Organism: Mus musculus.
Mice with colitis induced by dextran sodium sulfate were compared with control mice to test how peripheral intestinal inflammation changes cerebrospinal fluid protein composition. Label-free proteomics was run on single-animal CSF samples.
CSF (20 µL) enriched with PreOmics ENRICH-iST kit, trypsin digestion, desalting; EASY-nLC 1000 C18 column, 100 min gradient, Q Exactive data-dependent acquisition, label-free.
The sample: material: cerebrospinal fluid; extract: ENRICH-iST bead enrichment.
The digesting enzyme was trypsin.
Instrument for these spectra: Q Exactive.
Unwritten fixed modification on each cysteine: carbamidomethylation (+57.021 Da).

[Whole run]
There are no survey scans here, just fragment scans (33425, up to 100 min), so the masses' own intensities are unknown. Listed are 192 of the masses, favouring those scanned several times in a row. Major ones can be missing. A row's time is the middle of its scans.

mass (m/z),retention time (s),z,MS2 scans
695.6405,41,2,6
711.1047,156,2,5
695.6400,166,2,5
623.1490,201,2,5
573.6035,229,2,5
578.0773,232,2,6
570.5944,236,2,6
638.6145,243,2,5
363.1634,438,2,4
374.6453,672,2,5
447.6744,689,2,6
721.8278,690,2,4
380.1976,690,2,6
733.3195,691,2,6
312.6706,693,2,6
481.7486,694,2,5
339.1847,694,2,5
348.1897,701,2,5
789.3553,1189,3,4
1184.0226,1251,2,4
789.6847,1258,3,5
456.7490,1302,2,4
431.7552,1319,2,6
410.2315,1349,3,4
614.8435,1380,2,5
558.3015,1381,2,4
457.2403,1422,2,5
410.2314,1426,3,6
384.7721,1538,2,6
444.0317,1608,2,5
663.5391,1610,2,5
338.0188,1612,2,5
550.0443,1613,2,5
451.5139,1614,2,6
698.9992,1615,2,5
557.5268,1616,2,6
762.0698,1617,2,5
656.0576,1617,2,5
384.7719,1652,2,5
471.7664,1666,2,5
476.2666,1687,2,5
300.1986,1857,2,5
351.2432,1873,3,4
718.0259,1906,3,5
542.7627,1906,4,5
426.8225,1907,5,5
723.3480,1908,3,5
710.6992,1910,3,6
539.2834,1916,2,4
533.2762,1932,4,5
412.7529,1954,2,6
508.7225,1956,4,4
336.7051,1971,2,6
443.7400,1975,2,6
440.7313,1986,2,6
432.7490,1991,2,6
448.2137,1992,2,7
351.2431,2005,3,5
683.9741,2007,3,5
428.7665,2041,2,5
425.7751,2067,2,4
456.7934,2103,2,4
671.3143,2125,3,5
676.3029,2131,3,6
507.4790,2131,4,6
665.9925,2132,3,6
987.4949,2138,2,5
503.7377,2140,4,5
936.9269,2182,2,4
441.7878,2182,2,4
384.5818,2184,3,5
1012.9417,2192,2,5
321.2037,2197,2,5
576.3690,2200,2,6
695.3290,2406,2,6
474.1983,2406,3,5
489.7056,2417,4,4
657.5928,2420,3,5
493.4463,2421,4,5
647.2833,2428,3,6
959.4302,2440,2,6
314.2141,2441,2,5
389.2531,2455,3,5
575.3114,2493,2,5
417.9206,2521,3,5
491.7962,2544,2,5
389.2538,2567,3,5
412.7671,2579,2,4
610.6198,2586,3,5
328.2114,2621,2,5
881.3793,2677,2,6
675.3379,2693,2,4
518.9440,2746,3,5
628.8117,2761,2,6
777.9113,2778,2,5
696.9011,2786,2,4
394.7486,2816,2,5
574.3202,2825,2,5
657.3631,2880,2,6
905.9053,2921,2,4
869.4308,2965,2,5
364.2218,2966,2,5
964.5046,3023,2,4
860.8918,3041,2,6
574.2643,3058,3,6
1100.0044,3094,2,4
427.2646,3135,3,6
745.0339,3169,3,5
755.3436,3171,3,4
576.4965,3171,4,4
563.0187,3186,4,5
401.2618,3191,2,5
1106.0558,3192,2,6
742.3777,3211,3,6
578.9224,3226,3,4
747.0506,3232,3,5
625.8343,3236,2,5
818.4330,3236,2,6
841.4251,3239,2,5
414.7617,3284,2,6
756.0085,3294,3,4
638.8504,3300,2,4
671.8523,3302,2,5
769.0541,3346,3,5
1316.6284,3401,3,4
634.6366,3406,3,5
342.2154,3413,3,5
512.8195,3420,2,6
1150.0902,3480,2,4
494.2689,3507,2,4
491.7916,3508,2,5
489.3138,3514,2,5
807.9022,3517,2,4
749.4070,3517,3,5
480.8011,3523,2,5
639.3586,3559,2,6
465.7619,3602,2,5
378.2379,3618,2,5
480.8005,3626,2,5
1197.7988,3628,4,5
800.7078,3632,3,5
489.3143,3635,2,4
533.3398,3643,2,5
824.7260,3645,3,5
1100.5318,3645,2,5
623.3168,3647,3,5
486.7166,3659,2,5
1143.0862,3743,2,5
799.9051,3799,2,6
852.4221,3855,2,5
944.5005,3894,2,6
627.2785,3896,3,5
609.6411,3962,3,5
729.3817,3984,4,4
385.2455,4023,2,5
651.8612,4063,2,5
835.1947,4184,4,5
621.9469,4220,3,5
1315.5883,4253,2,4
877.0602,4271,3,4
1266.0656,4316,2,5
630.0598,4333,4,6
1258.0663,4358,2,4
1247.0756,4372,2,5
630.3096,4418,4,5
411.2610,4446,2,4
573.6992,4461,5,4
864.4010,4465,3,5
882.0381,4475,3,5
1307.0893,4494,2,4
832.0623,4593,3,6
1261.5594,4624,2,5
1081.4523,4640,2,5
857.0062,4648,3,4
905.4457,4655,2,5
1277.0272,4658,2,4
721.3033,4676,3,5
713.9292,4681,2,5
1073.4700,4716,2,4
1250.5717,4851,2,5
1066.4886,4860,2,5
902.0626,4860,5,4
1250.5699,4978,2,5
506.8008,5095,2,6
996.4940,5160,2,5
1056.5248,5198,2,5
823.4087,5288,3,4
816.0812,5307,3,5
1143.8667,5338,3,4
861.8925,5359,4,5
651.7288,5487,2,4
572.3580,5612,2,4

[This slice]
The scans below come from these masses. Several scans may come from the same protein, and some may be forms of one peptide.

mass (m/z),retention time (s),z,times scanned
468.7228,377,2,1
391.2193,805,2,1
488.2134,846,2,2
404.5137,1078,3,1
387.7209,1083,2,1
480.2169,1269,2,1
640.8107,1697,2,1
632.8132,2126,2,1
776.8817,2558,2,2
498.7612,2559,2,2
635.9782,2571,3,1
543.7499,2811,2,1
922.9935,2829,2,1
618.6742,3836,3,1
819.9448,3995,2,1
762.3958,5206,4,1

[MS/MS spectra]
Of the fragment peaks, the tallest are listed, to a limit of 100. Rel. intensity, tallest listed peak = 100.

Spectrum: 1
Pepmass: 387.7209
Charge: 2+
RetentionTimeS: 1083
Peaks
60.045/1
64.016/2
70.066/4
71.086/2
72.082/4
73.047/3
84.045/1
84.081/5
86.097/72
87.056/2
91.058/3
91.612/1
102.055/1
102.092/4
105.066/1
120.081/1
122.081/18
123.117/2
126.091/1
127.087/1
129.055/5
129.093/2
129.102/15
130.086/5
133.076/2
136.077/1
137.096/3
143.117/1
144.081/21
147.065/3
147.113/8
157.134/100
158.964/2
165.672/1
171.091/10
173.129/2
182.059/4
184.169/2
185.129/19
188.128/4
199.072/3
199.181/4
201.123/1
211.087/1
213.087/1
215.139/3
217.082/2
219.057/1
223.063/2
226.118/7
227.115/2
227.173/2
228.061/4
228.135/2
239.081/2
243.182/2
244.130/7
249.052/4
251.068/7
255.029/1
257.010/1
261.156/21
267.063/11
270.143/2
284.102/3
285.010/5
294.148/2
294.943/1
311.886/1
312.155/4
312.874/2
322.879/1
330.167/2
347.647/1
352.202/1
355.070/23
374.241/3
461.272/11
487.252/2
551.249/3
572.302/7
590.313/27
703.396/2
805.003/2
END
Peak identities: {"147.113": "y1", "261.156": "y2", "374.241": "y3", "461.272": "y4", "590.313": "y5", "703.396": "y6", "352.202": "y6^2", "185.129": "b2", "129.102": "y1-18", "130.086": "y1-17", "244.130": "y2-17", "572.302": "y5-18", "157.134": "a2", "173.129": "internal SI-28", "199.072": "internal ES-18", "201.123": "internal SI", "217.082": "internal ES", "228.135": "internal IN", "312.155": "internal IES-18", "330.167": "internal IES", "60.045": "imm(S)", "84.045": "imm(E-18)", "84.081": "imm(K-17)", "86.097": "imm(L/I)", "87.056": "imm(N)", "102.055": "imm(E)"}
Leading candidate: AIESINK - firm, 99%
Protein: Carboxypeptidase B2 (Cpb2, Q9JHH6) (or a close relative)

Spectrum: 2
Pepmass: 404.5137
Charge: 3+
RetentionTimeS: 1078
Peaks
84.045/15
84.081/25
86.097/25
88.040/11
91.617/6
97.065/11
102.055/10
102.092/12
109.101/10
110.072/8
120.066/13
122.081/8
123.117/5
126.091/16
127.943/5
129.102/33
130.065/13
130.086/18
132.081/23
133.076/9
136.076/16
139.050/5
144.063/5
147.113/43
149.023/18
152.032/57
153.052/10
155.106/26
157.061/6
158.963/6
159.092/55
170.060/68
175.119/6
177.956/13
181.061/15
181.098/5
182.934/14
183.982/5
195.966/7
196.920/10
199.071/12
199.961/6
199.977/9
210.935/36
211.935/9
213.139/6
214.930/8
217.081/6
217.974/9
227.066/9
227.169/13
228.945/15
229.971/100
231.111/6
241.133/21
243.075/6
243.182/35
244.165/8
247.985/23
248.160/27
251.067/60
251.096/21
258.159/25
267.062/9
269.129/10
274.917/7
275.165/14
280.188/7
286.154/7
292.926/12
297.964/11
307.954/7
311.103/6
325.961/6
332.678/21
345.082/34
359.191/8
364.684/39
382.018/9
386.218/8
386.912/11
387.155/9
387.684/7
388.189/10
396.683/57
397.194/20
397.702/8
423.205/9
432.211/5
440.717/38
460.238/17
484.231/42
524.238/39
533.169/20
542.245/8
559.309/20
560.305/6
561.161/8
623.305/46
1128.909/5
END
Peak identities: {"175.119": "y1", "275.165": "y4^2", "332.678": "y5^2", "397.194": "y6^2", "440.717": "y7^2", "484.231": "y8^2", "388.189": "y6-18^2", "227.066": "b2-18", "102.055": "a1", "217.081": "a2", "84.045": "imm(E-18)", "88.040": "imm(D)"}
Leading candidate: EDSSEDRAFR - good, 90%
Protein: Brevican core protein (Bcan, Q61361)

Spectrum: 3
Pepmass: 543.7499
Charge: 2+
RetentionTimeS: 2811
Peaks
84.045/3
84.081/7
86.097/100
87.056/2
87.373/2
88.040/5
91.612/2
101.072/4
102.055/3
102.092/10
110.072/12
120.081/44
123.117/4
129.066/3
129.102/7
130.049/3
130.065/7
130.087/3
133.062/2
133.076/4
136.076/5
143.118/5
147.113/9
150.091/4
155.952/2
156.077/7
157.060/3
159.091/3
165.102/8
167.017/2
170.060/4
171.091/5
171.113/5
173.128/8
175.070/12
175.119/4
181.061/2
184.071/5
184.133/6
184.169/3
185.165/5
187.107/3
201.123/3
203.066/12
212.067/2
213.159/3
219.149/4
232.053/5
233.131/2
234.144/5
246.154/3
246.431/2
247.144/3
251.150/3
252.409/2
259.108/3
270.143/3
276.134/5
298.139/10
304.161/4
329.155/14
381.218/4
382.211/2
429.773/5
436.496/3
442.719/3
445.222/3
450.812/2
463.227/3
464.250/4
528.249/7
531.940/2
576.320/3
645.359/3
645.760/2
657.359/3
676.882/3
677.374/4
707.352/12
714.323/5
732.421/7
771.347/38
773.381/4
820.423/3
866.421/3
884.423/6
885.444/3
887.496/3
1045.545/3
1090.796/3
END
Peak identities: {"147.113": "y1", "234.144": "y2", "381.218": "y3", "528.249": "y4", "714.323": "y5", "771.347": "y6", "884.423": "y7", "442.719": "y7^2", "203.066": "b2", "129.102": "y1-18", "130.087": "y1-17", "464.250": "y4-64", "707.352": "y6-64", "866.421": "y7-18", "298.139": "b3-18", "88.040": "a1", "175.070": "a2", "143.118": "internal IG-28", "171.113": "internal IG", "173.128": "internal SI-28", "201.123": "internal SI", "84.081": "imm(K-17)", "86.097": "imm(L/I)", "120.081": "imm(F)", "159.091": "imm(W)"}
Leading candidate: DSIGWM[+15.9949]FSK - firm, 99%
Protein: Testican-2 (Spock2, Q9ER58)

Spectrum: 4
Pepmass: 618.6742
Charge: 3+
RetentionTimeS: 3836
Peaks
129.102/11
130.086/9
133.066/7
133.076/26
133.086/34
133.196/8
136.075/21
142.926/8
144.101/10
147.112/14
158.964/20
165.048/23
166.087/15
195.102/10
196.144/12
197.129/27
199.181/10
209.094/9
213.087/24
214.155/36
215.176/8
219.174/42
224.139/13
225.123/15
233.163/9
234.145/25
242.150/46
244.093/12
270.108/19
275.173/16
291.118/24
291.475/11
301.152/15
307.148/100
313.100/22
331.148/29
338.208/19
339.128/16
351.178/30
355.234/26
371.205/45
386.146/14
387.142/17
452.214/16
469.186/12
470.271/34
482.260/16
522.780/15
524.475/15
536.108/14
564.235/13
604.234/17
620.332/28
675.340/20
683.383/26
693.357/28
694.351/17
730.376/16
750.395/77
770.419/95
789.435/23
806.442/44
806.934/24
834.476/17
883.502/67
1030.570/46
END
Peak identities: {"147.112": "y1", "234.145": "y2", "371.205": "y3", "470.271": "y4", "683.383": "y6", "770.419": "y7", "883.502": "y8", "1030.570": "y9", "750.395": "y14^2", "806.934": "y15^2", "242.150": "b2", "355.234": "b3", "129.102": "y1-18", "130.086": "y1-17", "224.139": "b2-18", "225.123": "b2-17", "338.208": "b3-17", "693.357": "b7-18", "806.442": "b8-18", "214.155": "a2", "213.087": "internal PD", "270.108": "internal PDG", "301.152": "internal SNV"}
Leading candidate: QLLPDGSLFISNVVHSK - firm, 99%
Protein: Neogenin (Neo1, P97798)

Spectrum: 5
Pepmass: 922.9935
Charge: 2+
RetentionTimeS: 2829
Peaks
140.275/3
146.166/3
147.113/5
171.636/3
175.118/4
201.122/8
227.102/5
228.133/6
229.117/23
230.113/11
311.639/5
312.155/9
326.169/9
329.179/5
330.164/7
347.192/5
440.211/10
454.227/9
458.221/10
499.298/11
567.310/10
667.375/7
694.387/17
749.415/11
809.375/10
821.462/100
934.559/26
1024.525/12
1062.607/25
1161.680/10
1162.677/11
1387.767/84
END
Peak identities: {"175.118": "y1", "499.298": "y4", "821.462": "y8", "934.559": "y9", "1062.607": "y10", "1161.680": "y11", "1387.767": "y13", "694.387": "y13^2", "229.117": "b2", "330.164": "b3", "458.221": "b4", "1024.525": "b9", "749.415": "y14-18^2", "312.155": "b3-18", "440.211": "b4-18", "201.122": "a2", "227.102": "internal PE", "228.133": "internal VQ", "230.113": "internal TQ", "326.169": "internal PEV", "454.227": "internal QPEV", "567.310": "internal PEVQL", "1162.677": "y11 13C"}
Leading candidate: VETQPEVQLPGPAPNIR - firm, 99%
Protein: Neogenin (Neo1, P97798)

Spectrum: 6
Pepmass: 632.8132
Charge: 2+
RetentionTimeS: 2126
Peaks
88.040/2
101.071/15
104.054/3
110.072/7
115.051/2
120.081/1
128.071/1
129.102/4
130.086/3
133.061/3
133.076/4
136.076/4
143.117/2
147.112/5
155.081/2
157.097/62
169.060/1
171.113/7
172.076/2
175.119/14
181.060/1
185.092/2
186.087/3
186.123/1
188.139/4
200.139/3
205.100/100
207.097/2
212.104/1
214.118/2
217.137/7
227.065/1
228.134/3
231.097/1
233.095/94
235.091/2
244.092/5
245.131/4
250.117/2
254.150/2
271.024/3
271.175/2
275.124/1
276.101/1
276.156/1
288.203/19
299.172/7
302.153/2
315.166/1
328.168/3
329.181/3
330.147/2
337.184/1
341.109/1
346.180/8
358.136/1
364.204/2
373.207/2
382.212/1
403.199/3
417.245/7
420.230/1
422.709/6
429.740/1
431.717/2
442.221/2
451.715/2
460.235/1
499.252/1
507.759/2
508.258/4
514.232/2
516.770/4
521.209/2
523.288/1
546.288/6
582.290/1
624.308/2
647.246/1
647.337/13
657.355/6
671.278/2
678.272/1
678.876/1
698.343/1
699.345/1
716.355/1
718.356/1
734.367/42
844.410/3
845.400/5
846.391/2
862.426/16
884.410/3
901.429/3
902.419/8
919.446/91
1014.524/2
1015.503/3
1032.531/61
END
Peak identities: {"175.119": "y1", "546.288": "y4", "862.426": "y6", "431.717": "y6^2", "919.446": "y7", "1032.531": "y8", "516.770": "y8^2", "582.290": "y9^2", "233.095": "b2", "346.180": "b3", "403.199": "b4", "845.400": "y6-17", "902.419": "y7-17", "451.715": "y7-17^2", "1015.503": "y8-17", "508.258": "y8-17^2", "328.168": "b3-18", "205.100": "a2", "624.308": "prec-17^2", "143.117": "internal LG-28", "171.113": "internal LG", "217.137": "internal ML-28", "245.131": "internal ML", "275.124": "internal HH", "302.153": "internal MLG", "104.054": "imm(M)", "110.072": "imm(H)"}
Leading candidate: TMLGRCHHPR - fair, 70%; TMLGCRHHPR - speculative, 25%
Protein: Olfactory receptor (Or6p1, Q8VG29), if the peptide is right

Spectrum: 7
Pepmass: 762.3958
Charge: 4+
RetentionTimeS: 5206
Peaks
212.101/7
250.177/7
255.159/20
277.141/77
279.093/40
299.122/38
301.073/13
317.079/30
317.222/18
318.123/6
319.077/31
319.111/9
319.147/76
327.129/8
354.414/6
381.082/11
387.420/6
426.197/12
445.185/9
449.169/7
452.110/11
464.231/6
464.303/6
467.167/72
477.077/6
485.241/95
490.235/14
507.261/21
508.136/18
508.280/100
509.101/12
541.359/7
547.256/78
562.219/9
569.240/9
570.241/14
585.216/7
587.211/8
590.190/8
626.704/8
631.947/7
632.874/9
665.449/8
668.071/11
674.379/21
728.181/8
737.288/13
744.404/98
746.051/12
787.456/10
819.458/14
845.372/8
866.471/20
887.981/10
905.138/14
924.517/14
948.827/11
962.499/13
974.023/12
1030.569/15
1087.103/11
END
Peak identities: {"674.379": "y6", "787.456": "y7", "924.517": "y8", "819.458": "y15^2", "887.981": "y16^2", "974.023": "y18^2", "1030.569": "y19^2", "1087.103": "y20^2", "905.138": "y25^3", "948.827": "y26^3", "449.169": "b4"}
Leading candidate: TTMDPNDVILATHASVDN[+0.9840]LLHLSGLLER - tentative, 55%
Protein: Beta-1,4-glucuronyltransferase 1 (B4gat1, Q8BWP8), if the peptide is right

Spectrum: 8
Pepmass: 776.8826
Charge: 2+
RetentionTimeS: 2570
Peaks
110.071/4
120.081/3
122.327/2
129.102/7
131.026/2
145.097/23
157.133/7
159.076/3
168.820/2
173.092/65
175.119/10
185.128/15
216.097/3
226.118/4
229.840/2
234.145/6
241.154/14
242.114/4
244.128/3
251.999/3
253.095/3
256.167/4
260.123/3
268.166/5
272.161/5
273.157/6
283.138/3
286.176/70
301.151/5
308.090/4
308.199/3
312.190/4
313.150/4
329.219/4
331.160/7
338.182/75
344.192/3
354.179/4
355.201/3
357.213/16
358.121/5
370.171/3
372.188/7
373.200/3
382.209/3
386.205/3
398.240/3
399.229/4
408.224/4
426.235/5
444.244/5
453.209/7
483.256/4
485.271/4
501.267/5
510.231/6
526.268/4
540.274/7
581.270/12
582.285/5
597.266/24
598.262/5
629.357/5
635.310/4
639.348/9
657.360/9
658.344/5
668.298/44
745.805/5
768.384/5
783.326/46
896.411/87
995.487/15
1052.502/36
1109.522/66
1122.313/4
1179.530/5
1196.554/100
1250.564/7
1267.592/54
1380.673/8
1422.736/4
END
Peak identities: {"175.119": "y1", "338.182": "y2", "453.209": "y3", "510.231": "y4", "597.266": "y5", "668.298": "y6", "783.326": "y7", "896.411": "y8", "995.487": "y9", "1052.502": "y10", "1109.522": "y11", "1196.554": "y12", "1267.592": "y13", "1380.673": "y14", "173.092": "b2", "286.176": "b3", "357.213": "b4", "444.244": "b5", "501.267": "b6", "657.360": "b8", "1179.530": "y12-17", "1250.564": "y13-17", "268.166": "b3-18", "426.235": "b5-18", "483.256": "b6-18", "540.274": "b7-18", "639.348": "b8-18", "145.097": "a2", "329.219": "a4", "629.357": "a8", "157.133": "internal AL-28", "159.076": "internal AS", "185.128": "internal AL", "216.097": "internal ASG", "256.167": "internal ALA", "272.161": "internal LAS", "301.151": "internal SGGV"}
Leading candidate: TALASGGVLDASGDYR - firm, 99%
Protein: Beta-1,4-glucuronyltransferase 1 (B4gat1, Q8BWP8)

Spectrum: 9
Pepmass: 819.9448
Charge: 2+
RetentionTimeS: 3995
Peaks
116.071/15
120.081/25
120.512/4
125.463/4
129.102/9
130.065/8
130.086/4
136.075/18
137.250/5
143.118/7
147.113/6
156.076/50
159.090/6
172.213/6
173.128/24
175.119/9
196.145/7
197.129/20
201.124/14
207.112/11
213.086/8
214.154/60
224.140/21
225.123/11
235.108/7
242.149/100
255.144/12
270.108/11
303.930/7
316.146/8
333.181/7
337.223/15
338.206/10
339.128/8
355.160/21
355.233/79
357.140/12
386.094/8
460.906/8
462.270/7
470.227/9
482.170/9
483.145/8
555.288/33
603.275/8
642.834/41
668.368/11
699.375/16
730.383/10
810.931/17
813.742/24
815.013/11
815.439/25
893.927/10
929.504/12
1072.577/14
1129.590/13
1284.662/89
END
Against scan 4, the neutral mass is about 215.13 Da lighter. Recurring here: scan 4's b2 and b3. Moved by the same mass: scan 4's y3 to 156.076 (y1 here), y4 to 255.144 (y2 here), y7 to 555.288 (y5 here), y8 to 668.368 (y6 here), y9 to 815.439 (y7 here).
Peak identities: {"156.076": "y1", "255.144": "y2", "555.288": "y5", "668.368": "y6", "815.439": "y7", "1072.577": "y10", "1284.662": "y12", "642.834": "y12^2", "699.375": "y13^2", "242.149": "b2", "355.233": "b3", "224.140": "b2-18", "225.123": "b2-17", "337.223": "b3-18", "338.206": "b3-17", "214.154": "a2", "173.128": "internal SL-28", "201.124": "internal SL", "213.086": "internal PD", "270.108": "internal PDG", "357.140": "internal PDGS", "470.227": "internal PDGSL", "120.081": "imm(F)"}
Leading candidate: QLLPDGSLFISNVVH - firm, 99%
Protein: Neogenin (Neo1, P97798)

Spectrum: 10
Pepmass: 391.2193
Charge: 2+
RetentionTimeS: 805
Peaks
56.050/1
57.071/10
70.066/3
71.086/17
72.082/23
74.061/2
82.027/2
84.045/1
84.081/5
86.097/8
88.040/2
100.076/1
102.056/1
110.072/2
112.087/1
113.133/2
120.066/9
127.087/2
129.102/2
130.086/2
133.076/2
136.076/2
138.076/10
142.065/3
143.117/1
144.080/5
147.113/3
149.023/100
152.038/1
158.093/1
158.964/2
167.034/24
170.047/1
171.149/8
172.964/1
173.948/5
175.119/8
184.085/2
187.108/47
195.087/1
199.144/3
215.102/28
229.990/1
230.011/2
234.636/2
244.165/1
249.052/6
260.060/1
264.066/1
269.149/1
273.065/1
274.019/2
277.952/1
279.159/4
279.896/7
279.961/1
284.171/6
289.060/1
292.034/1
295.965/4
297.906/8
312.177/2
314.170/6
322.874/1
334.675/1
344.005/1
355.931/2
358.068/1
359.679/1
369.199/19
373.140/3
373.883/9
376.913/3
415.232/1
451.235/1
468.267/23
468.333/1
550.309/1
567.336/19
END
Peak identities: {"175.119": "y1", "312.177": "y2", "369.199": "y3", "468.267": "y4", "234.636": "y4^2", "567.336": "y5", "284.171": "y5^2", "215.102": "b2", "314.170": "b3", "158.093": "y1-17", "451.235": "y4-17", "550.309": "y5-17", "88.040": "a1", "187.108": "a2", "72.082": "imm(V)", "110.072": "imm(H)", "112.087": "imm(R-17)"}
Leading candidate: DVVVGHR - firm, 98%
Protein: Agrin (Agrn, A2ASQ1)

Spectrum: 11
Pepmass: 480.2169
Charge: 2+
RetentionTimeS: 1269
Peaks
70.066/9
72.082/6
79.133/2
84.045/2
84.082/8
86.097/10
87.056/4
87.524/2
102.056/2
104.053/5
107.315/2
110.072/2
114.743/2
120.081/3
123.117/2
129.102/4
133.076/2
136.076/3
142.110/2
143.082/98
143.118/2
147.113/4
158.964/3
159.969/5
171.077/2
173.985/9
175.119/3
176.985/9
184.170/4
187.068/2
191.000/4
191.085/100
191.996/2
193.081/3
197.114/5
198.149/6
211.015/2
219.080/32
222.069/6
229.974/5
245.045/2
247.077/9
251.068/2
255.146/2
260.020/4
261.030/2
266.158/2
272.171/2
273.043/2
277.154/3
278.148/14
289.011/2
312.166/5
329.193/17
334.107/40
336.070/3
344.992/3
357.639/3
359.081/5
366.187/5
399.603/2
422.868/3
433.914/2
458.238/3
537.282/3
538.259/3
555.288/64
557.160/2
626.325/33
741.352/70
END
Peak identities: {"175.119": "y1", "272.171": "y2", "329.193": "y3", "458.238": "y4", "555.288": "y5", "278.148": "y5^2", "626.325": "y6", "741.352": "y7", "219.080": "b2", "334.107": "b3", "255.146": "y2-17", "312.166": "y3-17", "537.282": "y5-18", "538.259": "y5-17", "191.085": "a2", "247.077": "internal MD", "70.066": "imm(P)", "84.045": "imm(E-18)", "102.056": "imm(E)", "104.053": "imm(M)"}
Leading candidate: SMDAPEGPR - firm, 99%
Protein: Brevican core protein (Bcan, Q61361)

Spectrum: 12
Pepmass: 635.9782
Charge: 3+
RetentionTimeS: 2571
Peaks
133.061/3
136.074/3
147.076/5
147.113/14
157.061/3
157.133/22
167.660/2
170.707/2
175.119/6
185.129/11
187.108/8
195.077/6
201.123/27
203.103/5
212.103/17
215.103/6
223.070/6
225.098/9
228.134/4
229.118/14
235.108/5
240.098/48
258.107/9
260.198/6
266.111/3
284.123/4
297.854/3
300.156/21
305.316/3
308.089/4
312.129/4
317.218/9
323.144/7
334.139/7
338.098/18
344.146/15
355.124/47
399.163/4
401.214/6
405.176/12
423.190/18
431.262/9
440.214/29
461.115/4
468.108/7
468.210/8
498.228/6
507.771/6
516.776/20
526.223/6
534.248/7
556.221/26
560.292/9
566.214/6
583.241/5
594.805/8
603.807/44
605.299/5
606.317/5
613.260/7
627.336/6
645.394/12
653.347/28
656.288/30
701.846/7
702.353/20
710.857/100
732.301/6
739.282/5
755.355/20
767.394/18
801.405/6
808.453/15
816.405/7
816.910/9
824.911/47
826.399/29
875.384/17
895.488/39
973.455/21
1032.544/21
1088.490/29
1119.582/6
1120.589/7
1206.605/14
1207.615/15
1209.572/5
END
Peak identities: {"147.113": "y1", "260.198": "y2", "317.218": "y3", "431.262": "y4", "645.394": "y6", "808.453": "y7", "895.488": "y8", "1032.544": "y9", "516.776": "y9^2", "1119.582": "y10", "560.292": "y10^2", "1206.605": "y11", "603.807": "y11^2", "653.347": "y12^2", "710.857": "y13^2", "767.394": "y14^2", "824.911": "y15^2", "258.107": "b2", "507.771": "y9-18^2", "594.805": "y11-18^2", "701.846": "y13-18^2", "702.353": "y13-17^2", "816.405": "y15-17^2", "240.098": "b2-18", "355.124": "b3-18", "468.210": "b4-18", "583.241": "b5-18", "187.108": "internal VS", "201.123": "internal DI-28", "215.103": "internal DV", "225.098": "internal SH", "228.134": "internal IN", "229.118": "internal DI", "312.129": "internal SSH", "344.146": "internal DID", "399.163": "internal SSHS", "136.074": "imm(Y)", "816.910": "y15-17^2 13C", "1120.589": "y10 13C", "1207.615": "y11 13C"}
Leading candidate: EQDIDVSSHSYTINGLK - firm, 99%
Protein: Neogenin (Neo1, P97798)

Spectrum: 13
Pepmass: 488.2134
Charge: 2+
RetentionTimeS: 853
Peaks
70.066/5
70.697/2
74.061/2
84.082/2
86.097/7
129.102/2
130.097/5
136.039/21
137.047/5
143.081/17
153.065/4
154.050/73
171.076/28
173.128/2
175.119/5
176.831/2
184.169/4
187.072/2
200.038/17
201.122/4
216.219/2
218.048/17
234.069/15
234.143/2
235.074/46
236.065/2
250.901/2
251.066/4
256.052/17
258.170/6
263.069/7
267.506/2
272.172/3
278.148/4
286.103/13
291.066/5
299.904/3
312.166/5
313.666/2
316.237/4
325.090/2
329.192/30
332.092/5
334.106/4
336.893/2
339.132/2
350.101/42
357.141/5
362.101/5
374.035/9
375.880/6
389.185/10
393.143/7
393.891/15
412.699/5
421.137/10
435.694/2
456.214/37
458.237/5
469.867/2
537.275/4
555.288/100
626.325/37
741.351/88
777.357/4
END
Relative to scan 11, the neutral mass is about 15.99 Da heavier. Recurring here: scan 11's y1, y2, y3, y4, y5, y5^2, y6 and y7. Moved by the same mass: that scan's b2 to 235.074, b3 to 350.101.
Peak identities: {"175.119": "y1", "272.172": "y2", "329.192": "y3", "458.237": "y4", "555.288": "y5", "278.148": "y5^2", "626.325": "y6", "313.666": "y6^2", "741.351": "y7", "235.074": "b2", "350.101": "b3", "421.137": "b4", "312.166": "y3-17", "537.275": "y5-18", "435.694": "y8-18^2", "171.076": "b2-64", "286.103": "b3-64", "332.092": "b3-18", "357.141": "b4-64", "393.143": "a4", "456.214": "prec-64^2", "187.072": "internal DA", "263.069": "internal M[+15.9949]D", "334.106": "internal M[+15.9949]DA", "70.066": "imm(P)"}
Leading candidate: SM[+15.9949]DAPEGPR - firm, 99%
Protein: Brevican core protein (Bcan, Q61361)

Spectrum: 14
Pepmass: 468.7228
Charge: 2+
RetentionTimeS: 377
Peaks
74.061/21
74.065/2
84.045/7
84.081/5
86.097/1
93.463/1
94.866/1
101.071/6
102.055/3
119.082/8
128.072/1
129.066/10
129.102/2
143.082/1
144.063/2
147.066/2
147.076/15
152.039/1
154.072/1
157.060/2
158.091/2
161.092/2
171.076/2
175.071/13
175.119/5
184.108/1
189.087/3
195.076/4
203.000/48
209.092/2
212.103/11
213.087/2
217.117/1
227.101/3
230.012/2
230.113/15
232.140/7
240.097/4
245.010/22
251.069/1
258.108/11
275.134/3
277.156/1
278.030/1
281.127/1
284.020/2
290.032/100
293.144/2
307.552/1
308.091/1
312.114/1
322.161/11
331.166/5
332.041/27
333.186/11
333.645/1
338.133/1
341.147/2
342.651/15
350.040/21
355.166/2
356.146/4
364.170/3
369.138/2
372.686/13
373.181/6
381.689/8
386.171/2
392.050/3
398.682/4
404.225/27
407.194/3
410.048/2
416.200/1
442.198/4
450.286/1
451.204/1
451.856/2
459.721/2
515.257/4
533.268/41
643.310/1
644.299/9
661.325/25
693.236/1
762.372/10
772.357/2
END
Peak identities: {"175.119": "y1", "232.140": "y2", "333.186": "y3", "404.225": "y4", "533.268": "y5", "661.325": "y6", "331.166": "y6^2", "762.372": "y7", "381.689": "y7^2", "175.071": "b2", "158.091": "y1-17", "515.257": "y5-18", "643.310": "y6-18", "644.299": "y6-17", "322.161": "y6-18^2", "372.686": "y7-18^2", "373.181": "y7-17^2", "416.200": "y8-18^2", "157.060": "b2-18", "258.108": "b3-18", "147.076": "a2", "459.721": "prec-18^2", "212.103": "internal ATG-18", "230.113": "internal ATG", "74.061": "imm(T)", "84.045": "imm(E-18)", "101.071": "imm(Q)", "102.055": "imm(E)"}
Leading candidate: SSTQEATGR - firm, 99%
Protein: Cochlin (Coch, Q62507)

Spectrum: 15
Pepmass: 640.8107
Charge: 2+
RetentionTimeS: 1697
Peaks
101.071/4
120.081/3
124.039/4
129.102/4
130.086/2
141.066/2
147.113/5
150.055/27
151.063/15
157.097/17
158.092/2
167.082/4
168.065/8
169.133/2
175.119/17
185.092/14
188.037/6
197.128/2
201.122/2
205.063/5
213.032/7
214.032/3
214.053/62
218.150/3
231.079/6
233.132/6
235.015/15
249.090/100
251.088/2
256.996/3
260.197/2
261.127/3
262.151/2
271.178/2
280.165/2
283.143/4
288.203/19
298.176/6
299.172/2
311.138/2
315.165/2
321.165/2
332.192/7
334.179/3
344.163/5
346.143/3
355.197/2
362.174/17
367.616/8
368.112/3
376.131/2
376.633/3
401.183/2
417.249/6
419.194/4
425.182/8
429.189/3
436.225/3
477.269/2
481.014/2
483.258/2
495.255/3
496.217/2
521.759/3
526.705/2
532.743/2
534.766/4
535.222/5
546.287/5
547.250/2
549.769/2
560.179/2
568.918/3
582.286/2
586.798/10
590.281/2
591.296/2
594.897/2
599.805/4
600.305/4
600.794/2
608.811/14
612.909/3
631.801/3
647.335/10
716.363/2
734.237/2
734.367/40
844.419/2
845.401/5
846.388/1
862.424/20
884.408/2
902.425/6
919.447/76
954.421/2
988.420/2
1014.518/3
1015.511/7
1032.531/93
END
Peak identities: {"175.119": "y1", "546.287": "y4", "862.424": "y6", "919.447": "y7", "1032.531": "y8", "590.281": "y9^2", "249.090": "b2", "362.174": "b3", "419.194": "b4", "158.092": "y1-17", "845.401": "y6-17", "902.425": "y7-17", "1015.511": "y8-17", "185.092": "b2-64", "231.079": "b2-18", "298.176": "b3-64", "344.163": "b3-18", "355.197": "b4-64", "401.183": "b4-18", "496.217": "b8-18^2", "334.179": "a3", "608.811": "prec-64^2", "631.801": "prec-18^2", "233.132": "internal M[+15.9949]L-28", "261.127": "internal M[+15.9949]L"}
Leading candidate: TM[+15.9949]LGCRHHPR - tentative, 40%; TM[+15.9949]LGRCHHPR - speculative, 30%

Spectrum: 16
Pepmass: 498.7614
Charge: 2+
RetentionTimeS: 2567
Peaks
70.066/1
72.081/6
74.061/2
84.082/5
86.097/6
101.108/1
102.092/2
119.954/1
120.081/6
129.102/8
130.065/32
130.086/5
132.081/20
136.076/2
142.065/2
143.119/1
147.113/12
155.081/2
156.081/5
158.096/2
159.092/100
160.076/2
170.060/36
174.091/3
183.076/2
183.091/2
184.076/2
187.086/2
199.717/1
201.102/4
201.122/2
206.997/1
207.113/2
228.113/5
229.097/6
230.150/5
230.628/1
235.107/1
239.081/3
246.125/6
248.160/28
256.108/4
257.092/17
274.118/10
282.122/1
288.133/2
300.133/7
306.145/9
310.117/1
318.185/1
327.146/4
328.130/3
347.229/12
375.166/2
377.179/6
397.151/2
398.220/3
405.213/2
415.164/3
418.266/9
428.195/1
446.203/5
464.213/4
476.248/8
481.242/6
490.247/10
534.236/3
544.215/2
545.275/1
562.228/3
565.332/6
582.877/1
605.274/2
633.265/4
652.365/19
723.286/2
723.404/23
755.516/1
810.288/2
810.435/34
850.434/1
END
Peak identities: {"147.113": "y1", "248.160": "y2", "347.229": "y3", "418.266": "y4", "565.332": "y5", "652.365": "y6", "723.404": "y7", "810.435": "y8", "274.118": "b2", "129.102": "y1-18", "130.086": "y1-17", "230.150": "y2-18", "201.122": "y4-17^2", "256.108": "b2-18", "327.146": "b3-18", "246.125": "a2", "490.247": "prec-17^2", "207.113": "internal SF-28", "235.107": "internal SF", "288.133": "internal ASF-18", "306.145": "internal ASF", "377.179": "internal ASFA", "405.213": "internal SFAV", "72.081": "imm(V)", "74.061": "imm(T)", "84.082": "imm(K-17)", "101.108": "imm(K)", "120.081": "imm(F)", "159.092": "imm(W)"}
Leading candidate: WSASFAVTK - firm, 99%
Protein: Cochlin (Coch, Q62507)

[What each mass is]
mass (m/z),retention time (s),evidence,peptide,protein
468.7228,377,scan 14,SSTQEATGR,Coch
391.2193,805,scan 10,DVVVGHR,Agrn
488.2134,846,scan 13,SM[+15.9949]DAPEGPR,Bcan
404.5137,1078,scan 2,EDSSEDRAFR,Bcan
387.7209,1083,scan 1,AIESINK,Cpb2 (or a close relative)
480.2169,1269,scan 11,SMDAPEGPR,Bcan
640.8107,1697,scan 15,TM[+15.9949]LGCRHHPR (only a guess),-
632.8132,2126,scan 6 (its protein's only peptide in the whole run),TMLGRCHHPR (uncertain),"Or6p1, if the peptide is right (rests on one peptide)"
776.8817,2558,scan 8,TALASGGVLDASGDYR,B4gat1
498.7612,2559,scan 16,WSASFAVTK,Coch
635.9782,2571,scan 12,EQDIDVSSHSYTINGLK,Neo1
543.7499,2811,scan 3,DSIGWM[+15.9949]FSK,Spock2
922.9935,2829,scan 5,VETQPEVQLPGPAPNIR,Neo1
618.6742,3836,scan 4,QLLPDGSLFISNVVHSK,Neo1
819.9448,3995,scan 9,QLLPDGSLFISNVVH,Neo1
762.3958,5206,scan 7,TTMDPNDVILATHASVDN[+0.9840]LLHLSGLLER (uncertain),"B4gat1, if the peptide is right"

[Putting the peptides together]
- Scans 2, 11 and 13: 2 peptides of Brevican core protein (Bcan, Q61361). These scans cover residues 27-36 and 858-866 of its 883 residues.
- Scans 4, 5, 9 and 12: 4 peptides of Neogenin (Neo1, P97798). These scans cover residues 113-129, 561-577 and 615-631 of its 1492 residues.
- Scans 14 and 16: 2 peptides of Cochlin (Coch, Q62507). These scans cover residues 119-127 and 130-138 of its 552 residues.